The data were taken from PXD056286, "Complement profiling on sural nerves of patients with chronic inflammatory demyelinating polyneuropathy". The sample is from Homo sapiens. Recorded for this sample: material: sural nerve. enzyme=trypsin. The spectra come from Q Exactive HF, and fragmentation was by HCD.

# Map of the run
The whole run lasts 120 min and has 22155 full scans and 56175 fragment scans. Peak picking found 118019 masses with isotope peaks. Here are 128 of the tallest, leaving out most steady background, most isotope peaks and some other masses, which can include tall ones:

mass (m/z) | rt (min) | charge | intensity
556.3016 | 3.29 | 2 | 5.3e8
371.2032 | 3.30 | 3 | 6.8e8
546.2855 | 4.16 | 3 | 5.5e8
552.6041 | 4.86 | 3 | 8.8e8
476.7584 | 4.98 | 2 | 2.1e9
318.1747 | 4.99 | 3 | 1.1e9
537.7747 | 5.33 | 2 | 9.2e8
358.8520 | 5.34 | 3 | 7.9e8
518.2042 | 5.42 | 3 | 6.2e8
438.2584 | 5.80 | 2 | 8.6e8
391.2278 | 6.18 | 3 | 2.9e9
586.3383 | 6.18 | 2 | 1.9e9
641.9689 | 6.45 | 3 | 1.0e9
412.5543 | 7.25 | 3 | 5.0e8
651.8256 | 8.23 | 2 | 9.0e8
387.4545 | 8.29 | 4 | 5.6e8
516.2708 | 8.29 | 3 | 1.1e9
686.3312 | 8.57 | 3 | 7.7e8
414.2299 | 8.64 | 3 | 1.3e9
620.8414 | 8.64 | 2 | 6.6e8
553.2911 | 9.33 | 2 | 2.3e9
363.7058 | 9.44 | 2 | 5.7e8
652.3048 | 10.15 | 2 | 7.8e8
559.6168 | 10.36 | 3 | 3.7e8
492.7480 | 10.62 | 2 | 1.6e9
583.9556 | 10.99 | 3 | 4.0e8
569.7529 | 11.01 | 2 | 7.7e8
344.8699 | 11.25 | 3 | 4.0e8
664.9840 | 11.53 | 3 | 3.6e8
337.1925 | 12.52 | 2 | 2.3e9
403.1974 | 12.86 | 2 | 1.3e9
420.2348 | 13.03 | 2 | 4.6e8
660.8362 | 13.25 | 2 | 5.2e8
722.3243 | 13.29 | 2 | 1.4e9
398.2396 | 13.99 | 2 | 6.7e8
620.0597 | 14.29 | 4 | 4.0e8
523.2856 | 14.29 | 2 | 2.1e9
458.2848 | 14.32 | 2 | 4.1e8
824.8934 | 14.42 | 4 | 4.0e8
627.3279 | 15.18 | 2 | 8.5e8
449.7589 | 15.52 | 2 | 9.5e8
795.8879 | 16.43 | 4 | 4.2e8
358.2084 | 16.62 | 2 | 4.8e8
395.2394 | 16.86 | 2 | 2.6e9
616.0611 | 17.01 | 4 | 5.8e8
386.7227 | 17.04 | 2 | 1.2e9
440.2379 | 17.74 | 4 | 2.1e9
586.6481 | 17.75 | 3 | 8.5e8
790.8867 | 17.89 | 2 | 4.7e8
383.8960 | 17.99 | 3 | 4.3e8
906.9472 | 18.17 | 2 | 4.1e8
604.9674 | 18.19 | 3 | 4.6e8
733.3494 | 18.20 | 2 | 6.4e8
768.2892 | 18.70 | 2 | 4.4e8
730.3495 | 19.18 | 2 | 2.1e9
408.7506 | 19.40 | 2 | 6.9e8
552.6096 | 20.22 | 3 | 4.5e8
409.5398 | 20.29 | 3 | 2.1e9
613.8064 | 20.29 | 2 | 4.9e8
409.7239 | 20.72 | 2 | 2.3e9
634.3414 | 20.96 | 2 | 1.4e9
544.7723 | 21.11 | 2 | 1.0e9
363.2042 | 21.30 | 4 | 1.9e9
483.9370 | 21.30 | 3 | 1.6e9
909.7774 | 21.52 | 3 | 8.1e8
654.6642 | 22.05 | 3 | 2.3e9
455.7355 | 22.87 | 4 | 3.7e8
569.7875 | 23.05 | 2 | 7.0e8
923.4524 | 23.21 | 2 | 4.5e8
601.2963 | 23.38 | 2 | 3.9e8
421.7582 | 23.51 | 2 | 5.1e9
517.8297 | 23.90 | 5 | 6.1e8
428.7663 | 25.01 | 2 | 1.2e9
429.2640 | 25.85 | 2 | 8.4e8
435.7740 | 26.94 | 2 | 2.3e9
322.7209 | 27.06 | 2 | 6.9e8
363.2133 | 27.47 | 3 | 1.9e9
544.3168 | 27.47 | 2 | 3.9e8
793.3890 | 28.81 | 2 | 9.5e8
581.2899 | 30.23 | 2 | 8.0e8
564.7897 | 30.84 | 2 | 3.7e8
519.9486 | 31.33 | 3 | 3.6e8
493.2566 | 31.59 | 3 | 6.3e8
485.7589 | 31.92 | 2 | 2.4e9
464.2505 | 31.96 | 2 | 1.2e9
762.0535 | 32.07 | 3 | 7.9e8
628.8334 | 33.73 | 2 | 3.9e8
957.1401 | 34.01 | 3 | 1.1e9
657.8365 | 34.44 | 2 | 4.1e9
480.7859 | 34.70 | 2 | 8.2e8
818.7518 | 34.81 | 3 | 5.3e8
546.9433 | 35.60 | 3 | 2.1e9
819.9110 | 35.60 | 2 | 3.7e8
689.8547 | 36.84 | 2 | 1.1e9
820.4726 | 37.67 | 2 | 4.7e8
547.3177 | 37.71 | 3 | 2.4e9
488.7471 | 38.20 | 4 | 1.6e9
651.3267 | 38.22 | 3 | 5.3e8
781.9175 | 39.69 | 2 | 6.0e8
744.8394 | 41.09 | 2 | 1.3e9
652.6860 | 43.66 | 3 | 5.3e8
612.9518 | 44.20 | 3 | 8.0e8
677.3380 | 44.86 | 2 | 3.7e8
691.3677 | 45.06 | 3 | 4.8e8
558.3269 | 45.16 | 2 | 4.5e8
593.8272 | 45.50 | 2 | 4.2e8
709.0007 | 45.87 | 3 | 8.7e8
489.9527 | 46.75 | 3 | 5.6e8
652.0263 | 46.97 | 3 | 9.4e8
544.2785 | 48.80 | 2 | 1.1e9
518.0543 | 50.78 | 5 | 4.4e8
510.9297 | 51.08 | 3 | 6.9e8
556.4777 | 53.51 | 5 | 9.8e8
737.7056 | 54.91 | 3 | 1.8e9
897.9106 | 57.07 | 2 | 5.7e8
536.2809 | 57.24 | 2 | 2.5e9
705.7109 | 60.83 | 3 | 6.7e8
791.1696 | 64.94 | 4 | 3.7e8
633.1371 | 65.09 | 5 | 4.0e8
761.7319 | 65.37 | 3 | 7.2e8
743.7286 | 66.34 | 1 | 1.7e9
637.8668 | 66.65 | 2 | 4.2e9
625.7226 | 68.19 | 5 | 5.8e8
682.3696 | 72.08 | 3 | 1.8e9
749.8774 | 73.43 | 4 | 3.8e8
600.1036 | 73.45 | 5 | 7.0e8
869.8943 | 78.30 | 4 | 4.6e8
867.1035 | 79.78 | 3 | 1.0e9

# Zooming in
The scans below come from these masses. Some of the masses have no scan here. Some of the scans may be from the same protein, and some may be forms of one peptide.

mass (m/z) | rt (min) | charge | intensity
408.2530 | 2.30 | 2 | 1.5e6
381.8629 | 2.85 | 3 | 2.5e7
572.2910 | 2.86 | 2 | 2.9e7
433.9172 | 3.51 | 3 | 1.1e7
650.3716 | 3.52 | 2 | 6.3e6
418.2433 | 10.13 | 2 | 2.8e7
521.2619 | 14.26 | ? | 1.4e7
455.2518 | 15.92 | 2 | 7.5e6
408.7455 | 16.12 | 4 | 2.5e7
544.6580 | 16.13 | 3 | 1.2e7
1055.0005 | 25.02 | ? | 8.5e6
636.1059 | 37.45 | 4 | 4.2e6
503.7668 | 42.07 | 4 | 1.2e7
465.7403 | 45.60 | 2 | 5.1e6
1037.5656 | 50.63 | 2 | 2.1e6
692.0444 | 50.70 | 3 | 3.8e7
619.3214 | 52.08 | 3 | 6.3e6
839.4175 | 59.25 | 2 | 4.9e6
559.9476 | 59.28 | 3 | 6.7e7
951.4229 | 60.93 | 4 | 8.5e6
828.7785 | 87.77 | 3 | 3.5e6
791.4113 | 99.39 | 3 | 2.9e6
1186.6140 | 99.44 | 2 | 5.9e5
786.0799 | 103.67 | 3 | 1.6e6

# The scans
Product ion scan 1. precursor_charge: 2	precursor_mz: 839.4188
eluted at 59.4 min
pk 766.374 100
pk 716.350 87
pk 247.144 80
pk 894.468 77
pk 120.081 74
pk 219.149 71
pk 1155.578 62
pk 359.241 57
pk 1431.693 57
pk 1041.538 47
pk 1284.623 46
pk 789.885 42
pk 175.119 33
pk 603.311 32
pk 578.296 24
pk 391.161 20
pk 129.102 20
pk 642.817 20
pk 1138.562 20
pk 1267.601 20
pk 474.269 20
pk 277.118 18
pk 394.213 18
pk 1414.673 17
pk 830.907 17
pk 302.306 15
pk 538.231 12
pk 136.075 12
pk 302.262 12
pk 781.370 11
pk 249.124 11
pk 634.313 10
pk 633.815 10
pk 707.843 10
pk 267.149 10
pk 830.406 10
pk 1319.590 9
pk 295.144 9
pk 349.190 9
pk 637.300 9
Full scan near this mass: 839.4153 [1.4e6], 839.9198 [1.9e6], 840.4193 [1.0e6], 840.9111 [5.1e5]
What it could be: {"VFFENFKYEDALR": "99%"}
Annotation:
pk 766.374 100 = y6
pk 716.350 87 = y11 2+
pk 247.144 80 = b2
pk 894.468 77 = y7
pk 120.081 74 = Imm-F
pk 219.149 71 = a2
pk 1155.578 62 = y9
pk 359.241 57 = y3
pk 1431.693 57 = y11
pk 1041.538 47 = y8
pk 1284.623 46 = y10
pk 789.885 42 = y12 2+
pk 175.119 33 = y1
pk 603.311 32 = y5
pk 578.296 24 = y9 2+
pk 391.161 20 = internal-FEN
pk 129.102 20 = unknown
pk 642.817 20 = y10 2+
pk 1138.562 20 = y9-NH3
pk 1267.601 20 = y10-NH3
pk 474.269 20 = y4
pk 277.118 18 = internal-FE
pk 394.213 18 = b3
pk 1414.673 17 = y11-NH3
pk 830.907 17 = p-NH3 2+
pk 302.306 15 = unknown
pk 538.231 12 = internal-FFEN
pk 136.075 12 = Imm-Y
pk 302.262 12 = unknown
pk 781.370 11 = y12-NH3 2+
pk 249.124 11 = internal-FE-CO
pk 634.313 10 = y10-H2O 2+ iso1
pk 633.815 10 = y10-H2O 2+
pk 707.843 10 = y11-NH3 2+
pk 267.149 10 = internal-FF-CO
pk 830.406 10 = p-H2O 2+
pk 1319.590 9 = b10
pk 295.144 9 = internal-FF
pk 349.190 9 = unknown
pk 637.300 9 = b5

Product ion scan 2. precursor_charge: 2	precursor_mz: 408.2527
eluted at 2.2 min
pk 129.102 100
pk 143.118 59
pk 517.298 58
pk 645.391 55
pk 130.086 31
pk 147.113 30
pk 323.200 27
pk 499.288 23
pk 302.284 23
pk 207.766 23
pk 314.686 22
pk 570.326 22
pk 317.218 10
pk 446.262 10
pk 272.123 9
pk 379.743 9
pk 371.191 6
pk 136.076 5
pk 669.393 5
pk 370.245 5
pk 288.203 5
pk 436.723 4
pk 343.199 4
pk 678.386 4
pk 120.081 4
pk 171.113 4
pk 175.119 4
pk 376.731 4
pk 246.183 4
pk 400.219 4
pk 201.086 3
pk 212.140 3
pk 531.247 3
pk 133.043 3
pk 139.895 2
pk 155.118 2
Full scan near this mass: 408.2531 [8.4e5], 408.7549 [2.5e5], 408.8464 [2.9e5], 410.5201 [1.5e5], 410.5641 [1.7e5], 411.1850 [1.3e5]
What it could be: {"GLKAEAVK": "99%"}
Annotation:
pk 129.102 100 = y1-H2O
pk 143.118 59 = a2
pk 517.298 58 = y5
pk 645.391 55 = y6
pk 130.086 31 = y1-NH3
pk 147.113 30 = y1
pk 323.200 27 = y6 2+
pk 499.288 23 = b5
pk 302.284 23 = unknown
pk 207.766 23 = unknown
pk 314.686 22 = y6-NH3 2+
pk 570.326 22 = b6
pk 317.218 10 = y3
pk 446.262 10 = y4
pk 272.123 9 = internal-AEA
pk 379.743 9 = y7 2+
pk 371.191 6 = internal-AEAV
pk 136.076 5 = unknown
pk 669.393 5 = b7
pk 370.245 5 = b4
pk 288.203 5 = unknown
pk 436.723 4 = unknown
pk 343.199 4 = unknown
pk 678.386 4 = unknown
pk 120.081 4 = unknown
pk 171.113 4 = b2
pk 175.119 4 = unknown
pk 376.731 4 = unknown
pk 246.183 4 = y2
pk 400.219 4 = internal-KAEA
pk 201.086 3 = internal-AE
pk 212.140 3 = unknown
pk 531.247 3 = unknown
pk 133.043 3 = unknown
pk 139.895 2 = unknown
pk 155.118 2 = unknown

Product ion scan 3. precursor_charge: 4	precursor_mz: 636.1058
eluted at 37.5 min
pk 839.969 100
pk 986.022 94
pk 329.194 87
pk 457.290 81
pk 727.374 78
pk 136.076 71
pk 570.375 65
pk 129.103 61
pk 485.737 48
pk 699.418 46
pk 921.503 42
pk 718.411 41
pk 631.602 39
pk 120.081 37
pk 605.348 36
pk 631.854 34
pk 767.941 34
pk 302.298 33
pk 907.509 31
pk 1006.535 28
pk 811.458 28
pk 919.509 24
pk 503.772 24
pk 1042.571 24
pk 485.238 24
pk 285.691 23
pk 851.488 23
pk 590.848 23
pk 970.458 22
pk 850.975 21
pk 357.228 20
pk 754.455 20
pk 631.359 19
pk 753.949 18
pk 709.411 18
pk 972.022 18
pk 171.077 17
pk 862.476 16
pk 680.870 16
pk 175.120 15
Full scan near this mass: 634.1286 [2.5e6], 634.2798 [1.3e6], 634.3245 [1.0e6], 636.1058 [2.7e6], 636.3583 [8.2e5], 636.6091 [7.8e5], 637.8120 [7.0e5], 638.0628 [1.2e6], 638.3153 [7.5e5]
What it could be: {"RTVPTGDLALRPGTVSGYEIKGPR picked at isotope +1": "99%"}
Annotation:
pk 839.969 100 = b17 2+
pk 986.022 94 = b19 2+
pk 329.194 87 = y3
pk 457.290 81 = y4
pk 727.374 78 = b7
pk 136.076 71 = Imm-Y
pk 570.375 65 = y5
pk 129.103 61 = unknown
pk 485.737 48 = unknown
pk 699.418 46 = y6
pk 921.503 42 = b18 2+
pk 718.411 41 = b14 2+
pk 631.602 39 = p-NH3 4+
pk 120.081 37 = unknown
pk 605.348 36 = y17 3+
pk 631.854 34 = p-NH3 4+ iso1
pk 767.941 34 = b15 2+
pk 302.298 33 = unknown
pk 907.509 31 = y17 2+
pk 1006.535 28 = y9
pk 811.458 28 = b16 2+
pk 919.509 24 = y8
pk 503.772 24 = y9 2+
pk 1042.571 24 = b20 2+
pk 485.238 24 = unknown
pk 285.691 23 = y5 2+
pk 851.488 23 = unknown
pk 590.848 23 = b11 2+
pk 970.458 22 = unknown
pk 850.975 21 = y16 2+
pk 357.228 20 = b3
pk 754.455 20 = unknown
pk 631.359 19 = p-H2O 4+
pk 753.949 18 = unknown
pk 709.411 18 = b14-H2O 2+
pk 972.022 18 = unknown
pk 171.077 17 = unknown
pk 862.476 16 = y7
pk 680.870 16 = y13 2+
pk 175.120 15 = y1

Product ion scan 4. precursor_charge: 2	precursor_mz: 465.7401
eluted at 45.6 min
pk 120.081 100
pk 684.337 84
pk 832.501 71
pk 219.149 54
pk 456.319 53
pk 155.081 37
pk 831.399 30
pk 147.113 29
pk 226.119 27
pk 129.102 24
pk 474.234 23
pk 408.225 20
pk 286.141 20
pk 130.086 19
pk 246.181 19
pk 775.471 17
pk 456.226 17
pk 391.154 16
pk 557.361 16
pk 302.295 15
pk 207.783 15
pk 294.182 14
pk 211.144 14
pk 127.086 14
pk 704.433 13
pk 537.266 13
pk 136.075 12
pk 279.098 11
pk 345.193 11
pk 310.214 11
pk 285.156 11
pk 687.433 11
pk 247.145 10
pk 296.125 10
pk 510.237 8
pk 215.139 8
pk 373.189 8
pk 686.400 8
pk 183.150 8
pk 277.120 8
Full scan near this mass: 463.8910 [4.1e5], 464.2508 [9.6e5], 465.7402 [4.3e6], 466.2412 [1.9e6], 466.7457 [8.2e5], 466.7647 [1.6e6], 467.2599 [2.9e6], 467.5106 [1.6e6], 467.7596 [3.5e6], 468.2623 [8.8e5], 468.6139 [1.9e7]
Compared with scan 1, this peptide measures about 747.36 Da lighter. The peaks in common include that scan's b2. Shifted by that mass: scan 1's y7 to 147.113 (y1 here), y8 to 294.182 (y2 here), y9 to 408.225 (y3 here), y10 to 537.266 (y4 here), y11 to 684.337 (y5 here).
What it could be: {"VFFENFK": "99%"}
Annotation:
pk 120.081 100 = Imm-F
pk 684.337 84 = y5
pk 832.501 71 = unknown
pk 219.149 54 = a2
pk 456.319 53 = unknown
pk 155.081 37 = unknown
pk 831.399 30 = y6
pk 147.113 29 = y1
pk 226.119 27 = unknown
pk 129.102 24 = y1-H2O
pk 474.234 23 = unknown
pk 408.225 20 = y3
pk 286.141 20 = unknown
pk 130.086 19 = y1-NH3
pk 246.181 19 = unknown
pk 775.471 17 = unknown
pk 456.226 17 = unknown
pk 391.154 16 = unknown
pk 557.361 16 = unknown
pk 302.295 15 = unknown
pk 207.783 15 = unknown
pk 294.182 14 = y2
pk 211.144 14 = unknown
pk 127.086 14 = unknown
pk 704.433 13 = unknown
pk 537.266 13 = y4
pk 136.075 12 = unknown
pk 279.098 11 = unknown
pk 345.193 11 = unknown
pk 310.214 11 = unknown
pk 285.156 11 = unknown
pk 687.433 11 = unknown
pk 247.145 10 = b2
pk 296.125 10 = unknown
pk 510.237 8 = unknown
pk 215.139 8 = unknown
pk 373.189 8 = unknown
pk 686.400 8 = unknown
pk 183.150 8 = unknown
pk 277.120 8 = internal-FE

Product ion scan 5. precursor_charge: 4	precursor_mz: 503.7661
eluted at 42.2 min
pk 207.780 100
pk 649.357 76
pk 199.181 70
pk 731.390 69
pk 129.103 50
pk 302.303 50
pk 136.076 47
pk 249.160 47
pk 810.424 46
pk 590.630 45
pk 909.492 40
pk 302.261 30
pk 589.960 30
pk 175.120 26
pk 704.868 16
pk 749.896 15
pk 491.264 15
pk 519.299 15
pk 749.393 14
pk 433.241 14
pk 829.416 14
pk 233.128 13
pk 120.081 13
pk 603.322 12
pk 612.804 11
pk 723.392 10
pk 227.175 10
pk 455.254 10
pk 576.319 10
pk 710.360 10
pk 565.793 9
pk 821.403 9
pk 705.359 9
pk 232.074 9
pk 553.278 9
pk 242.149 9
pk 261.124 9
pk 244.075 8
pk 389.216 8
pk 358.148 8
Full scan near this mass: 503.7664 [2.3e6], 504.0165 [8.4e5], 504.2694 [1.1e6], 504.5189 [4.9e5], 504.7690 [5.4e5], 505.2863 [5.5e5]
What it could be: {"LLQC(+57.02)AEPYKVSFC(+57.02)LKR": "99%"}
Annotation:
pk 207.780 100 = unknown
pk 649.357 76 = y10 2+
pk 199.181 70 = a2
pk 731.390 69 = unknown
pk 129.103 50 = unknown
pk 302.303 50 = unknown
pk 136.076 47 = Imm-Y
pk 249.160 47 = unknown
pk 810.424 46 = y6
pk 590.630 45 = unknown
pk 909.492 40 = y7
pk 302.261 30 = unknown
pk 589.960 30 = unknown
pk 175.120 26 = y1
pk 704.868 16 = y11-H2O 2+
pk 749.896 15 = y12 2+ iso1
pk 491.264 15 = unknown
pk 519.299 15 = y8 2+
pk 749.393 14 = y12 2+
pk 433.241 14 = y10 3+
pk 829.416 14 = y13 2+
pk 233.128 13 = internal-PY-CO
pk 120.081 13 = Imm-F
pk 603.322 12 = unknown
pk 612.804 11 = unknown
pk 723.392 10 = y5
pk 227.175 10 = b2
pk 455.254 10 = y7 2+
pk 576.319 10 = y4
pk 710.360 10 = b12-NH3 2+
pk 565.793 9 = unknown
pk 821.403 9 = unknown
pk 705.359 9 = y11-NH3 2+
pk 232.074 9 = internal-C(+57.02)A
pk 553.278 9 = y13 3+
pk 242.149 9 = internal-LQ
pk 261.124 9 = internal-PY
pk 244.075 8 = unknown
pk 389.216 8 = internal-PYK
pk 358.148 8 = unknown

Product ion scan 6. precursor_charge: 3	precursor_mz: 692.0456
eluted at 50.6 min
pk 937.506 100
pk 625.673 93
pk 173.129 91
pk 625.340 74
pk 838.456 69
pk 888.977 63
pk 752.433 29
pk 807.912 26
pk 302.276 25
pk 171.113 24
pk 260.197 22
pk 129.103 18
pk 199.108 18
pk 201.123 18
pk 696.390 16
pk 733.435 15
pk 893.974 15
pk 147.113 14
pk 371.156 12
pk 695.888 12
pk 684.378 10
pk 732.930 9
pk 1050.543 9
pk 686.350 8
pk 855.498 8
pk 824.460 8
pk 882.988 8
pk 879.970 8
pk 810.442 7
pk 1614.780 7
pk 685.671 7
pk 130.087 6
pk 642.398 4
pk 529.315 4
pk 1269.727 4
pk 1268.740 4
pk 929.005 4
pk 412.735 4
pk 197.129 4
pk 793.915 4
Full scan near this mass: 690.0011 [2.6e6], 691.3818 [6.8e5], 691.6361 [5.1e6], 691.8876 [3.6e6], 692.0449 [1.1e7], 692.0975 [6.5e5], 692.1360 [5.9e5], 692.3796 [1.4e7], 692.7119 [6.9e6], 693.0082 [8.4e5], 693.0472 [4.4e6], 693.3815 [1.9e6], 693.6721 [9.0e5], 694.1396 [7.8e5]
What it could be: {"TVPTGDLALRPGTVSGYEIK": "90%"}
Annotation:
pk 937.506 100 = y18 2+
pk 625.673 93 = y18 3+ iso1
pk 173.129 91 = a2
pk 625.340 74 = y18 3+
pk 838.456 69 = y16 2+
pk 888.977 63 = y17 2+
pk 752.433 29 = y14 2+
pk 807.912 26 = unknown
pk 302.276 25 = unknown
pk 171.113 24 = internal-PT-CO
pk 260.197 22 = y2
pk 129.103 18 = y1-H2O
pk 199.108 18 = internal-PT
pk 201.123 18 = b2
pk 696.390 16 = y13 2+ iso1
pk 733.435 15 = unknown
pk 893.974 15 = unknown
pk 147.113 14 = y1
pk 371.156 12 = internal-PTGD
pk 695.888 12 = y13 2+
pk 684.378 10 = unknown
pk 732.930 9 = unknown
pk 1050.543 9 = y10
pk 686.350 8 = unknown
pk 855.498 8 = unknown
pk 824.460 8 = unknown
pk 882.988 8 = unknown
pk 879.970 8 = y17-H2O 2+
pk 810.442 7 = unknown
pk 1614.780 7 = unknown
pk 685.671 7 = unknown
pk 130.087 6 = y1-NH3
pk 642.398 4 = unknown
pk 529.315 4 = unknown
pk 1269.727 4 = unknown
pk 1268.740 4 = unknown
pk 929.005 4 = unknown
pk 412.735 4 = unknown
pk 197.129 4 = internal-VP
pk 793.915 4 = unknown

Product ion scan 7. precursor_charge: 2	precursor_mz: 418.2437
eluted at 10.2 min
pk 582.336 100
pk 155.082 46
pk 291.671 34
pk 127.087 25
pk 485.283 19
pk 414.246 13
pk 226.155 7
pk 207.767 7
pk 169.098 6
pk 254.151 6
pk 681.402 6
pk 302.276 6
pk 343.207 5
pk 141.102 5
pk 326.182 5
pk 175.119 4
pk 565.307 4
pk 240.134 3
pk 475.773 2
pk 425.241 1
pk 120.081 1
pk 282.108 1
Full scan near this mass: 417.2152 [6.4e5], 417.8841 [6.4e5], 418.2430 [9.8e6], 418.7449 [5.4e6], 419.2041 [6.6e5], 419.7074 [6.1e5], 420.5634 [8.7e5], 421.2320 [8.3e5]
What it could be: {"GPVPAAPAR": "99%"}
Annotation:
pk 582.336 100 = y6
pk 155.082 46 = b2
pk 291.671 34 = y6 2+
pk 127.087 25 = a2
pk 485.283 19 = y5
pk 414.246 13 = y4
pk 226.155 7 = a3
pk 207.767 7 = unknown
pk 169.098 6 = internal-PA
pk 254.151 6 = b3
pk 681.402 6 = y7
pk 302.276 6 = unknown
pk 343.207 5 = y3
pk 141.102 5 = internal-PA-CO
pk 326.182 5 = y3-NH3
pk 175.119 4 = y1
pk 565.307 4 = y6-NH3
pk 240.134 3 = internal-PAA
pk 475.773 2 = unknown
pk 425.241 1 = unknown
pk 120.081 1 = unknown
pk 282.108 1 = unknown

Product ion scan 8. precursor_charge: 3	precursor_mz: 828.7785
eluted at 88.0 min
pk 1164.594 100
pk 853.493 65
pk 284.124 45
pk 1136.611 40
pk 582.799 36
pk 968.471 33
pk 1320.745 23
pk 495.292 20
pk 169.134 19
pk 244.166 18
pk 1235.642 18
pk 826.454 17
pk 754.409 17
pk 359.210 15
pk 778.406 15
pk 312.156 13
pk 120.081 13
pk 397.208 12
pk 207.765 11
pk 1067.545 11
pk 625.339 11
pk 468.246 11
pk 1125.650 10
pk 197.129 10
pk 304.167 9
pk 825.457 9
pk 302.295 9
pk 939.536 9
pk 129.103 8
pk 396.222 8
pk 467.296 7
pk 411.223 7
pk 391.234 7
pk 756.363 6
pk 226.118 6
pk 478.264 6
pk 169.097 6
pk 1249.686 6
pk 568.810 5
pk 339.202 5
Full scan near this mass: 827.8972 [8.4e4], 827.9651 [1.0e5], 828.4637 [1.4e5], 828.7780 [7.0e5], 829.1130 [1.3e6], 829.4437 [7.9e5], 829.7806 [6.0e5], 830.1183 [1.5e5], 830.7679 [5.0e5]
What it could be: {"KMVPGALGVPADLAPVDVEFSFPK": "90%"}
Annotation:
pk 1164.594 100 = y10
pk 853.493 65 = b9
pk 284.124 45 = internal-PAD
pk 1136.611 40 = b12
pk 582.799 36 = y10 2+
pk 968.471 33 = y8
pk 1320.745 23 = b14
pk 495.292 20 = internal-PGALGV
pk 169.134 19 = internal-VP-CO
pk 244.166 18 = y2
pk 1235.642 18 = y11
pk 826.454 17 = unknown
pk 754.409 17 = unknown
pk 359.210 15 = b3
pk 778.406 15 = unknown
pk 312.156 13 = internal-PVD
pk 120.081 13 = Imm-F
pk 397.208 12 = internal-PADL
pk 207.765 11 = unknown
pk 1067.545 11 = y9
pk 625.339 11 = y5
pk 468.246 11 = internal-PADLA
pk 1125.650 10 = unknown
pk 197.129 10 = internal-VP
pk 304.167 9 = y5-H2O 2+
pk 825.457 9 = unknown
pk 302.295 9 = unknown
pk 939.536 9 = unknown
pk 129.103 8 = y1-H2O
pk 396.222 8 = internal-PGALG
pk 467.296 7 = unknown
pk 411.223 7 = internal-PVDV
pk 391.234 7 = y3
pk 756.363 6 = unknown
pk 226.118 6 = internal-PGA
pk 478.264 6 = y4
pk 169.097 6 = internal-PA
pk 1249.686 6 = b13
pk 568.810 5 = b12 2+
pk 339.202 5 = internal-PGAL

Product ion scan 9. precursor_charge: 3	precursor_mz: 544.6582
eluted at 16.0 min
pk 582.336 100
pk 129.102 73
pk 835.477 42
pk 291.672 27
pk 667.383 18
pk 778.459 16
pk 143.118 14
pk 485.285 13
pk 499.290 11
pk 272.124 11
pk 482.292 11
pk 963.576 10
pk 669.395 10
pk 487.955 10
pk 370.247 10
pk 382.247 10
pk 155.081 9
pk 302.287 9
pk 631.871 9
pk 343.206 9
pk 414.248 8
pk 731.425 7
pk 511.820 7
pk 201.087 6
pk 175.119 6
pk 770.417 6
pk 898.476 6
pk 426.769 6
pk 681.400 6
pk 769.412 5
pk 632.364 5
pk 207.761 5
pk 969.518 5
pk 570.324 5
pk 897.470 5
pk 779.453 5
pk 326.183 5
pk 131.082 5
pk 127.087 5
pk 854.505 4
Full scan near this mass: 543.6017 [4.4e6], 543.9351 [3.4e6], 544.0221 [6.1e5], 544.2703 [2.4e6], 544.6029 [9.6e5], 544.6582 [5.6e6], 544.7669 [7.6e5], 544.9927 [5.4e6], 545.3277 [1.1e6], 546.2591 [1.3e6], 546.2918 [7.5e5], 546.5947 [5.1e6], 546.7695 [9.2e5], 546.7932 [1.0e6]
Against scan 7, the neutral mass is about 796.48 Da heavier. Shared peaks include scan 7's y1, y3, y4, y5, y6, y6 2+ and y7.
What it could be: {"GLKAEAVKGPVPAAPAR": "99%"}
Annotation:
pk 582.336 100 = y6
pk 129.102 73 = unknown
pk 835.477 42 = y9
pk 291.672 27 = y6 2+
pk 667.383 18 = y14 2+
pk 778.459 16 = y8
pk 143.118 14 = a2
pk 485.285 13 = y5
pk 499.290 11 = b5
pk 272.124 11 = internal-AEA
pk 482.292 11 = y10 2+
pk 963.576 10 = y10
pk 669.395 10 = b7
pk 487.955 10 = y15 3+
pk 370.247 10 = b4
pk 382.247 10 = internal-VKGP
pk 155.081 9 = internal-GP
pk 302.287 9 = unknown
pk 631.871 9 = y13 2+
pk 343.206 9 = y3
pk 414.248 8 = y4
pk 731.425 7 = y15 2+
pk 511.820 7 = unknown
pk 201.087 6 = internal-AE
pk 175.119 6 = y1
pk 770.417 6 = unknown
pk 898.476 6 = unknown
pk 426.769 6 = unknown
pk 681.400 6 = y7
pk 769.412 5 = unknown
pk 632.364 5 = unknown
pk 207.761 5 = unknown
pk 969.518 5 = unknown
pk 570.324 5 = b6
pk 897.470 5 = unknown
pk 779.453 5 = y16-NH3 2+
pk 326.183 5 = y3-NH3
pk 131.082 5 = unknown
pk 127.087 5 = internal-GP-CO
pk 854.505 4 = b9

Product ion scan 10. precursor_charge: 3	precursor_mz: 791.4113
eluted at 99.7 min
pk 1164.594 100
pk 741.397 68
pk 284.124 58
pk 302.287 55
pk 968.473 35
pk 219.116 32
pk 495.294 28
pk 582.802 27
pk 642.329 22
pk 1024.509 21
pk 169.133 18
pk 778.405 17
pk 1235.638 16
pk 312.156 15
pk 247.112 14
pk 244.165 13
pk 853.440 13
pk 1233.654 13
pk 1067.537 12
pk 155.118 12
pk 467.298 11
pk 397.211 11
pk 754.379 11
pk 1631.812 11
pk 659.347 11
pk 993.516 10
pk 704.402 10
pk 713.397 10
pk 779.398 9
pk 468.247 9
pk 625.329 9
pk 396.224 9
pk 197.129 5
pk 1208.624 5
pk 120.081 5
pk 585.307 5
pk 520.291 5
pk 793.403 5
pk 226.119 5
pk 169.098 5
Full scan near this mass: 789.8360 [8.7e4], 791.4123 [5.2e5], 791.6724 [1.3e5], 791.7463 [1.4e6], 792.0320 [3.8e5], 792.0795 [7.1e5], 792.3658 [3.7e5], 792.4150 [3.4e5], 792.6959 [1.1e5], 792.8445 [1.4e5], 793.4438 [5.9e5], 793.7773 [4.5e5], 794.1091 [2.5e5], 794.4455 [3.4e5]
Relative to scan 8, the neutral mass is about 112.10 Da lighter. Shared peaks include scan 8's y2, y5, y8, y9, y10, y10 2+ and y11. Shifted by that mass: scan 8's b3 to 247.112 (b2 here), b9 to 741.397 (b8 here), b12 to 1024.509 (b11 here), b14 to 1208.624 (b13 here).
What it could be: {"M(+15.99)VPGALGVPADLAPVDVEFSFPK": "99%"}
Annotation:
pk 1164.594 100 = y10
pk 741.397 68 = b8
pk 284.124 58 = internal-PAD
pk 302.287 55 = unknown
pk 968.473 35 = y8
pk 219.116 32 = a2
pk 495.294 28 = internal-PGALGV
pk 582.802 27 = y10 2+
pk 642.329 22 = b7
pk 1024.509 21 = b11
pk 169.133 18 = internal-VP-CO
pk 778.405 17 = unknown
pk 1235.638 16 = y11
pk 312.156 15 = internal-PVD
pk 247.112 14 = b2
pk 244.165 13 = y2
pk 853.440 13 = y7
pk 1233.654 13 = unknown
pk 1067.537 12 = y9
pk 155.118 12 = unknown
pk 467.298 11 = unknown
pk 397.211 11 = internal-PADL
pk 754.379 11 = y6
pk 1631.812 11 = unknown
pk 659.347 11 = unknown
pk 993.516 10 = unknown
pk 704.402 10 = unknown
pk 713.397 10 = a8
pk 779.398 9 = unknown
pk 468.247 9 = internal-PADLA
pk 625.329 9 = y5
pk 396.224 9 = internal-PGALG
pk 197.129 5 = internal-VP
pk 1208.624 5 = b13
pk 120.081 5 = Imm-F
pk 585.307 5 = b6
pk 520.291 5 = unknown
pk 793.403 5 = unknown
pk 226.119 5 = internal-PGA
pk 169.098 5 = internal-PA

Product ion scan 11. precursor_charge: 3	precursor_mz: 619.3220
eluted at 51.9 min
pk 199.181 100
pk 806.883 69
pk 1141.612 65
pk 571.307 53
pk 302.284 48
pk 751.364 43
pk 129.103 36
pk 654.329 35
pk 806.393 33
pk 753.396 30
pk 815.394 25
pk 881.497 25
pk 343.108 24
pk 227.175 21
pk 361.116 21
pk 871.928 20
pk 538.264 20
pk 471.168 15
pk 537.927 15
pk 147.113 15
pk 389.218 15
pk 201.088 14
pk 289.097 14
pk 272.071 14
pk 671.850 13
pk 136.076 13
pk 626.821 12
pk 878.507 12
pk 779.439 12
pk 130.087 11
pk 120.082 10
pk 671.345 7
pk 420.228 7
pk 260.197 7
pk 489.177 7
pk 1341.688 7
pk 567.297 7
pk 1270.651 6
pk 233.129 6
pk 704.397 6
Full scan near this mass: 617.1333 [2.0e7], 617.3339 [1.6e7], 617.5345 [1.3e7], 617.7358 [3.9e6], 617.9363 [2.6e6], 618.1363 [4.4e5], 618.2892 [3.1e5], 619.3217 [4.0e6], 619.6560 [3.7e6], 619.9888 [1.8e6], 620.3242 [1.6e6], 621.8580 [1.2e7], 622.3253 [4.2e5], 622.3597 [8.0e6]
Relative to scan 5, the neutral mass is about 156.09 Da lighter. Shared peaks include that scan's b2. Moved by the same mass, divided by the ion's charge: that scan's y4 to 420.228 (y3 here), y5 to 567.297 (y4 here), y6 to 654.329 (y5 here), y7 to 753.396 (y6 here), y10 2+ to 571.307 (y9 2+ here).
What it could be: {"LLQC(+57.02)AEPYKVSFC(+57.02)LK": "99%"}
Annotation:
pk 199.181 100 = a2
pk 806.883 69 = y13-NH3 2+
pk 1141.612 65 = y9
pk 571.307 53 = y9 2+
pk 302.284 48 = unknown
pk 751.364 43 = y12 2+
pk 129.103 36 = y1-H2O
pk 654.329 35 = y5
pk 806.393 33 = y13-H2O 2+
pk 753.396 30 = y6
pk 815.394 25 = y13 2+
pk 881.497 25 = y7
pk 343.108 24 = internal-C(+57.02)AE-H2O
pk 227.175 21 = b2
pk 361.116 21 = internal-C(+57.02)AE
pk 871.928 20 = y14 2+
pk 538.264 20 = unknown
pk 471.168 15 = unknown
pk 537.927 15 = unknown
pk 147.113 15 = y1
pk 389.218 15 = internal-PYK
pk 201.088 14 = internal-AE
pk 289.097 14 = internal-QC(+57.02)
pk 272.071 14 = unknown
pk 671.850 13 = unknown
pk 136.076 13 = Imm-Y
pk 626.821 12 = y10-H2O 2+
pk 878.507 12 = unknown
pk 779.439 12 = unknown
pk 130.087 11 = y1-NH3
pk 120.082 10 = Imm-F
pk 671.345 7 = y11 2+
pk 420.228 7 = y3
pk 260.197 7 = y2
pk 489.177 7 = internal-QC(+57.02)AE
pk 1341.688 7 = y11
pk 567.297 7 = y4
pk 1270.651 6 = y10
pk 233.129 6 = unknown
pk 704.397 6 = unknown

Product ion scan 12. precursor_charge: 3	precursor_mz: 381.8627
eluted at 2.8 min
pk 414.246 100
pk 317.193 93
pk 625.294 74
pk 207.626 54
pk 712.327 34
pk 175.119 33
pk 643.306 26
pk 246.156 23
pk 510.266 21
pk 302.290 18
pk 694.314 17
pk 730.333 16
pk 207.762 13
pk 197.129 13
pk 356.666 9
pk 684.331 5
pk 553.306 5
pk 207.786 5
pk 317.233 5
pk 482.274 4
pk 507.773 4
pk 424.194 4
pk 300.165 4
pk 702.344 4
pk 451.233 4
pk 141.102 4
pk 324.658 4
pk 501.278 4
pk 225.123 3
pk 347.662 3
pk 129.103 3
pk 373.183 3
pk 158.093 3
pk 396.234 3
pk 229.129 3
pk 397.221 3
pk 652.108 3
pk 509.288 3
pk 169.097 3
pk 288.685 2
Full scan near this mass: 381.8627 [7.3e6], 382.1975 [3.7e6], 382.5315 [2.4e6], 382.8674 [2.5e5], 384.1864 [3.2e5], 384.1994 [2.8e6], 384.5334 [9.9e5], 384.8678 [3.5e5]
What it could be: {"ELREDSPAAR": "99%"}
Annotation:
pk 414.246 100 = y4
pk 317.193 93 = y3
pk 625.294 74 = b5-H2O
pk 207.626 54 = y4 2+
pk 712.327 34 = b6-H2O
pk 175.119 33 = y1
pk 643.306 26 = b5
pk 246.156 23 = y2
pk 510.266 21 = b4-H2O
pk 302.290 18 = unknown
pk 694.314 17 = unknown
pk 730.333 16 = b6
pk 207.762 13 = unknown
pk 197.129 13 = unknown
pk 356.666 9 = b6-H2O 2+
pk 684.331 5 = unknown
pk 553.306 5 = unknown
pk 207.786 5 = unknown
pk 317.233 5 = unknown
pk 482.274 4 = unknown
pk 507.773 4 = y9 2+
pk 424.194 4 = unknown
pk 300.165 4 = y3-NH3
pk 702.344 4 = a6
pk 451.233 4 = y8 2+
pk 141.102 4 = internal-PA-CO
pk 324.658 4 = unknown
pk 501.278 4 = y5
pk 225.123 3 = b2-H2O
pk 347.662 3 = unknown
pk 129.103 3 = unknown
pk 373.183 3 = unknown
pk 158.093 3 = y1-NH3
pk 396.234 3 = y4-H2O
pk 229.129 3 = y2-NH3
pk 397.221 3 = y4-NH3
pk 652.108 3 = unknown
pk 509.288 3 = unknown
pk 169.097 3 = internal-PA
pk 288.685 2 = unknown

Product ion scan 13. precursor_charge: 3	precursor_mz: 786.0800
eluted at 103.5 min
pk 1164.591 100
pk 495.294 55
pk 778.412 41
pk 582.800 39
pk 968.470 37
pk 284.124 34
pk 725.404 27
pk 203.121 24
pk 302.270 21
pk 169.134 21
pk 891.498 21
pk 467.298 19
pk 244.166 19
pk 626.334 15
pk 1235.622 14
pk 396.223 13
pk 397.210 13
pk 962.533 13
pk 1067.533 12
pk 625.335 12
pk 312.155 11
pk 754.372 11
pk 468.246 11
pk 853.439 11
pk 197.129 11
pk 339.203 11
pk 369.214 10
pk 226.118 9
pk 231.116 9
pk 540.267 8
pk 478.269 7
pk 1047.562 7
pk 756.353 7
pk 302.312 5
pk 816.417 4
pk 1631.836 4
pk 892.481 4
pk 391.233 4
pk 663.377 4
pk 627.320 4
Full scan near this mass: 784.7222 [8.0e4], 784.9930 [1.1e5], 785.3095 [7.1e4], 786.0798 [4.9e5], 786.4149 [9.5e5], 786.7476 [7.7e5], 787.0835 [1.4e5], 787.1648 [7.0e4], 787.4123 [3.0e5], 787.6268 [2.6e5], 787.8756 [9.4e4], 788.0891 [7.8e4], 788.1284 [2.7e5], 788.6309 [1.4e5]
Compared with scan 10, the neutral mass is about 15.99 Da lighter. Shared peaks include that scan's y5, y6, y7, y8, y9, y10, y10 2+ and y11. Moved by the same mass: scan 10's b2 to 231.116, b7 to 626.334, b8 to 725.404.
What it could be: {"MVPGALGVPADLAPVDVEFSFPK": "99%"}
Annotation:
pk 1164.591 100 = y10
pk 495.294 55 = internal-PGALGV
pk 778.412 41 = unknown
pk 582.800 39 = y10 2+
pk 968.470 37 = y8
pk 284.124 34 = internal-PAD
pk 725.404 27 = b8
pk 203.121 24 = a2
pk 302.270 21 = unknown
pk 169.134 21 = internal-VP-CO
pk 891.498 21 = unknown
pk 467.298 19 = unknown
pk 244.166 19 = y2
pk 626.334 15 = b7
pk 1235.622 14 = y11
pk 396.223 13 = internal-PGALG
pk 397.210 13 = internal-PADL
pk 962.533 13 = unknown
pk 1067.533 12 = y9
pk 625.335 12 = y5
pk 312.155 11 = internal-PVD
pk 754.372 11 = y6
pk 468.246 11 = internal-PADLA
pk 853.439 11 = y7
pk 197.129 11 = internal-VP
pk 339.203 11 = internal-PGAL
pk 369.214 10 = unknown
pk 226.118 9 = internal-PGA
pk 231.116 9 = b2
pk 540.267 8 = internal-PVDVE
pk 478.269 7 = y4
pk 1047.562 7 = unknown
pk 756.353 7 = unknown
pk 302.312 5 = unknown
pk 816.417 4 = y15 2+
pk 1631.836 4 = y15
pk 892.481 4 = unknown
pk 391.233 4 = y3
pk 663.377 4 = unknown
pk 627.320 4 = unknown

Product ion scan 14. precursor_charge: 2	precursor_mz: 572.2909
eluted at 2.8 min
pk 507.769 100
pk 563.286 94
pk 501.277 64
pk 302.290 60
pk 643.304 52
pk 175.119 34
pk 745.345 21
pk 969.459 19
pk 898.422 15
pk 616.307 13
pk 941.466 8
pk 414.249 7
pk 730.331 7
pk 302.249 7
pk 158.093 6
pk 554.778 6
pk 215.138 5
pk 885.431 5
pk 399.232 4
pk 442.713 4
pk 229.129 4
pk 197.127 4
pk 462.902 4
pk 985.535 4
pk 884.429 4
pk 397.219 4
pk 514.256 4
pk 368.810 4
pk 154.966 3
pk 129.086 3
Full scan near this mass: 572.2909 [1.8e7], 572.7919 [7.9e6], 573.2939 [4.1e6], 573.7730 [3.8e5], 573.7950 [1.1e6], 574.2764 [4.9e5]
The same neutral mass as scan 12, in a different charge state and at about the same time. The peaks in common include that scan's b5, b6, y1, y4, y5 and y9 2+.
What it could be: {"ELREDSPAAR": "99%"}
Annotation:
pk 507.769 100 = y9 2+
pk 563.286 94 = p-H2O 2+
pk 501.277 64 = y5
pk 302.290 60 = unknown
pk 643.304 52 = b5
pk 175.119 34 = y1
pk 745.345 21 = y7
pk 969.459 19 = b9
pk 898.422 15 = b8
pk 616.307 13 = y6
pk 941.466 8 = a9
pk 414.249 7 = y4
pk 730.331 7 = b6
pk 302.249 7 = unknown
pk 158.093 6 = y1-NH3
pk 554.778 6 = unknown
pk 215.138 5 = a2
pk 885.431 5 = y8-NH3 iso1
pk 399.232 4 = b3
pk 442.713 4 = y8-NH3 2+
pk 229.129 4 = y2-NH3
pk 197.127 4 = unknown
pk 462.902 4 = unknown
pk 985.535 4 = unknown
pk 884.429 4 = y8-NH3
pk 397.219 4 = y4-NH3
pk 514.256 4 = unknown
pk 368.810 4 = unknown
pk 154.966 3 = unknown
pk 129.086 3 = unknown

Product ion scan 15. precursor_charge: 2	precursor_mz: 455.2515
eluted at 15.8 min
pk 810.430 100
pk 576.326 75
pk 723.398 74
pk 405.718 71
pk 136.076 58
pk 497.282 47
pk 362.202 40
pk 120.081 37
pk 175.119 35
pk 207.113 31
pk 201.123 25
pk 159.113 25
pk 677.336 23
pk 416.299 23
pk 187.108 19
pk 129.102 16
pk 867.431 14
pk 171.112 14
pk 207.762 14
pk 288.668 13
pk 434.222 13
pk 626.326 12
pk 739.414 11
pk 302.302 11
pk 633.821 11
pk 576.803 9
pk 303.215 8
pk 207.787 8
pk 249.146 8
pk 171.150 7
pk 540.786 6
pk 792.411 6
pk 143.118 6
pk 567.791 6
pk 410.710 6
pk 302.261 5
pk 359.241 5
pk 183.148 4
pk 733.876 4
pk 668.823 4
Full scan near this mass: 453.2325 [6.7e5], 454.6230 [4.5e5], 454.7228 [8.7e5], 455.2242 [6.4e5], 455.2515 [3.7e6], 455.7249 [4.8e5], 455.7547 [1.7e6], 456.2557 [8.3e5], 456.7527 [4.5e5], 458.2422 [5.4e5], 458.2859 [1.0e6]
Relative to scan 5, this peptide measures about 1102.55 Da lighter. Recurring here: scan 5's y1, y4, y5 and y6.
What it could be: {"VSFC(+57.02)LKR": "99%"}
Annotation:
pk 810.430 100 = y6
pk 576.326 75 = y4
pk 723.398 74 = y5
pk 405.718 71 = y6 2+
pk 136.076 58 = unknown
pk 497.282 47 = unknown
pk 362.202 40 = y5 2+
pk 120.081 37 = Imm-F
pk 175.119 35 = y1
pk 207.113 31 = unknown
pk 201.123 25 = unknown
pk 159.113 25 = a2
pk 677.336 23 = unknown
pk 416.299 23 = y3
pk 187.108 19 = b2
pk 129.102 16 = unknown
pk 867.431 14 = unknown
pk 171.112 14 = unknown
pk 207.762 14 = unknown
pk 288.668 13 = y4 2+
pk 434.222 13 = unknown
pk 626.326 12 = unknown
pk 739.414 11 = unknown
pk 302.302 11 = unknown
pk 633.821 11 = unknown
pk 576.803 9 = unknown
pk 303.215 8 = y2
pk 207.787 8 = unknown
pk 249.146 8 = unknown
pk 171.150 7 = unknown
pk 540.786 6 = unknown
pk 792.411 6 = unknown
pk 143.118 6 = unknown
pk 567.791 6 = unknown
pk 410.710 6 = unknown
pk 302.261 5 = unknown
pk 359.241 5 = unknown
pk 183.148 4 = unknown
pk 733.876 4 = unknown
pk 668.823 4 = unknown

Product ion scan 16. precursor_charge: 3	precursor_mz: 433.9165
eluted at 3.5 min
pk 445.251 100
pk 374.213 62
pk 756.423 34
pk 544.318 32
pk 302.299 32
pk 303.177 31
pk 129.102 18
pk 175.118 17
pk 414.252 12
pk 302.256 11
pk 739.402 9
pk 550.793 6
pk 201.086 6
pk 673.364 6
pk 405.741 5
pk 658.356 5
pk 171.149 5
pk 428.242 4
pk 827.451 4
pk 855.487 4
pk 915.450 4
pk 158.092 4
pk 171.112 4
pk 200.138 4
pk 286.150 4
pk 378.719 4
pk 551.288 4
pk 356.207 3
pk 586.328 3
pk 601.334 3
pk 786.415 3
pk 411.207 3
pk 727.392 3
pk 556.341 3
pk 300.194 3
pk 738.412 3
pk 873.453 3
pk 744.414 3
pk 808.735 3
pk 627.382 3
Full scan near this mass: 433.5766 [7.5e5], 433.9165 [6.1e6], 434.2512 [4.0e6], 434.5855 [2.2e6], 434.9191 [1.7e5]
What it could be: {"KAKVEAEVAAGAR": "99%"}
Annotation:
pk 445.251 100 = y5
pk 374.213 62 = y4
pk 756.423 34 = b7
pk 544.318 32 = y6
pk 302.299 32 = unknown
pk 303.177 31 = y3
pk 129.102 18 = unknown
pk 175.118 17 = y1
pk 414.252 12 = unknown
pk 302.256 11 = unknown
pk 739.402 9 = b7-NH3
pk 550.793 6 = unknown
pk 201.086 6 = internal-EA
pk 673.364 6 = y7
pk 405.741 5 = unknown
pk 658.356 5 = unknown
pk 171.149 5 = unknown
pk 428.242 4 = p-NH3 3+
pk 827.451 4 = unknown
pk 855.487 4 = b8
pk 915.450 4 = unknown
pk 158.092 4 = y1-NH3
pk 171.112 4 = internal-VA
pk 200.138 4 = b2
pk 286.150 4 = y3-NH3
pk 378.719 4 = b7 2+
pk 551.288 4 = unknown
pk 356.207 3 = unknown
pk 586.328 3 = y12 2+
pk 601.334 3 = unknown
pk 786.415 3 = unknown
pk 411.207 3 = unknown
pk 727.392 3 = unknown
pk 556.341 3 = b5
pk 300.194 3 = unknown
pk 738.412 3 = b7-H2O
pk 873.453 3 = y9
pk 744.414 3 = y8
pk 808.735 3 = unknown
pk 627.382 3 = b6

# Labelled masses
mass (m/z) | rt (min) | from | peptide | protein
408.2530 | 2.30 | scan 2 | GLKAEAVK | PRX
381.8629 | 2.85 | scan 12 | ELREDSPAAR | PRX
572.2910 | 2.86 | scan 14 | ELREDSPAAR | PRX
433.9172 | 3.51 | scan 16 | KAKVEAEVAAGAR | PRX
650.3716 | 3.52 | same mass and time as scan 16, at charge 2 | KAKVEAEVAAGAR | PRX
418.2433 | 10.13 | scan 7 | GPVPAAPAR | PRX
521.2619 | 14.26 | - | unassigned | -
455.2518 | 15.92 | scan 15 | VSFC(+57.02)LKR | PRX
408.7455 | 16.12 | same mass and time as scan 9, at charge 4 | GLKAEAVKGPVPAAPAR | PRX
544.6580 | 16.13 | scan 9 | GLKAEAVKGPVPAAPAR | PRX
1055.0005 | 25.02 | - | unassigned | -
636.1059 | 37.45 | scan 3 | RTVPTGDLALRPGTVSGYEIKGPR picked at isotope +1 | PRX
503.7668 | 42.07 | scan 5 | LLQC(+57.02)AEPYKVSFC(+57.02)LKR | PRX
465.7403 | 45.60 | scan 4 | VFFENFK | PRX
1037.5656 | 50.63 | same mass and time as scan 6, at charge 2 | TVPTGDLALRPGTVSGYEIK | PRX
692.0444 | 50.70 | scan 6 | TVPTGDLALRPGTVSGYEIK | PRX
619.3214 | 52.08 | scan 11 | LLQC(+57.02)AEPYKVSFC(+57.02)LK | PRX
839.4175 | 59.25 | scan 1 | VFFENFKYEDALR | PRX
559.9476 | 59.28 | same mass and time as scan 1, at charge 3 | VFFENFKYEDALR | PRX
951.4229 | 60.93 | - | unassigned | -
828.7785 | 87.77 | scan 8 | KMVPGALGVPADLAPVDVEFSFPK | PRX
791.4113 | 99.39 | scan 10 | M(+15.99)VPGALGVPADLAPVDVEFSFPK | PRX
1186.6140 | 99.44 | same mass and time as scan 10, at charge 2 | M(+15.99)VPGALGVPADLAPVDVEFSFPK | PRX
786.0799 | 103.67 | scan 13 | MVPGALGVPADLAPVDVEFSFPK | PRX

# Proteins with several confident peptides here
- Scans 1, 2, 3, 4, 5, 6, 7, 8, 9, 10, 11, 12, 13, 14, 15 and 16: 14 peptides of Periaxin (PRX, Q9BXM0). These scans cover residues 46-55, 70-121, 139-162, 169-185 and 216-228 of its 1461 residues.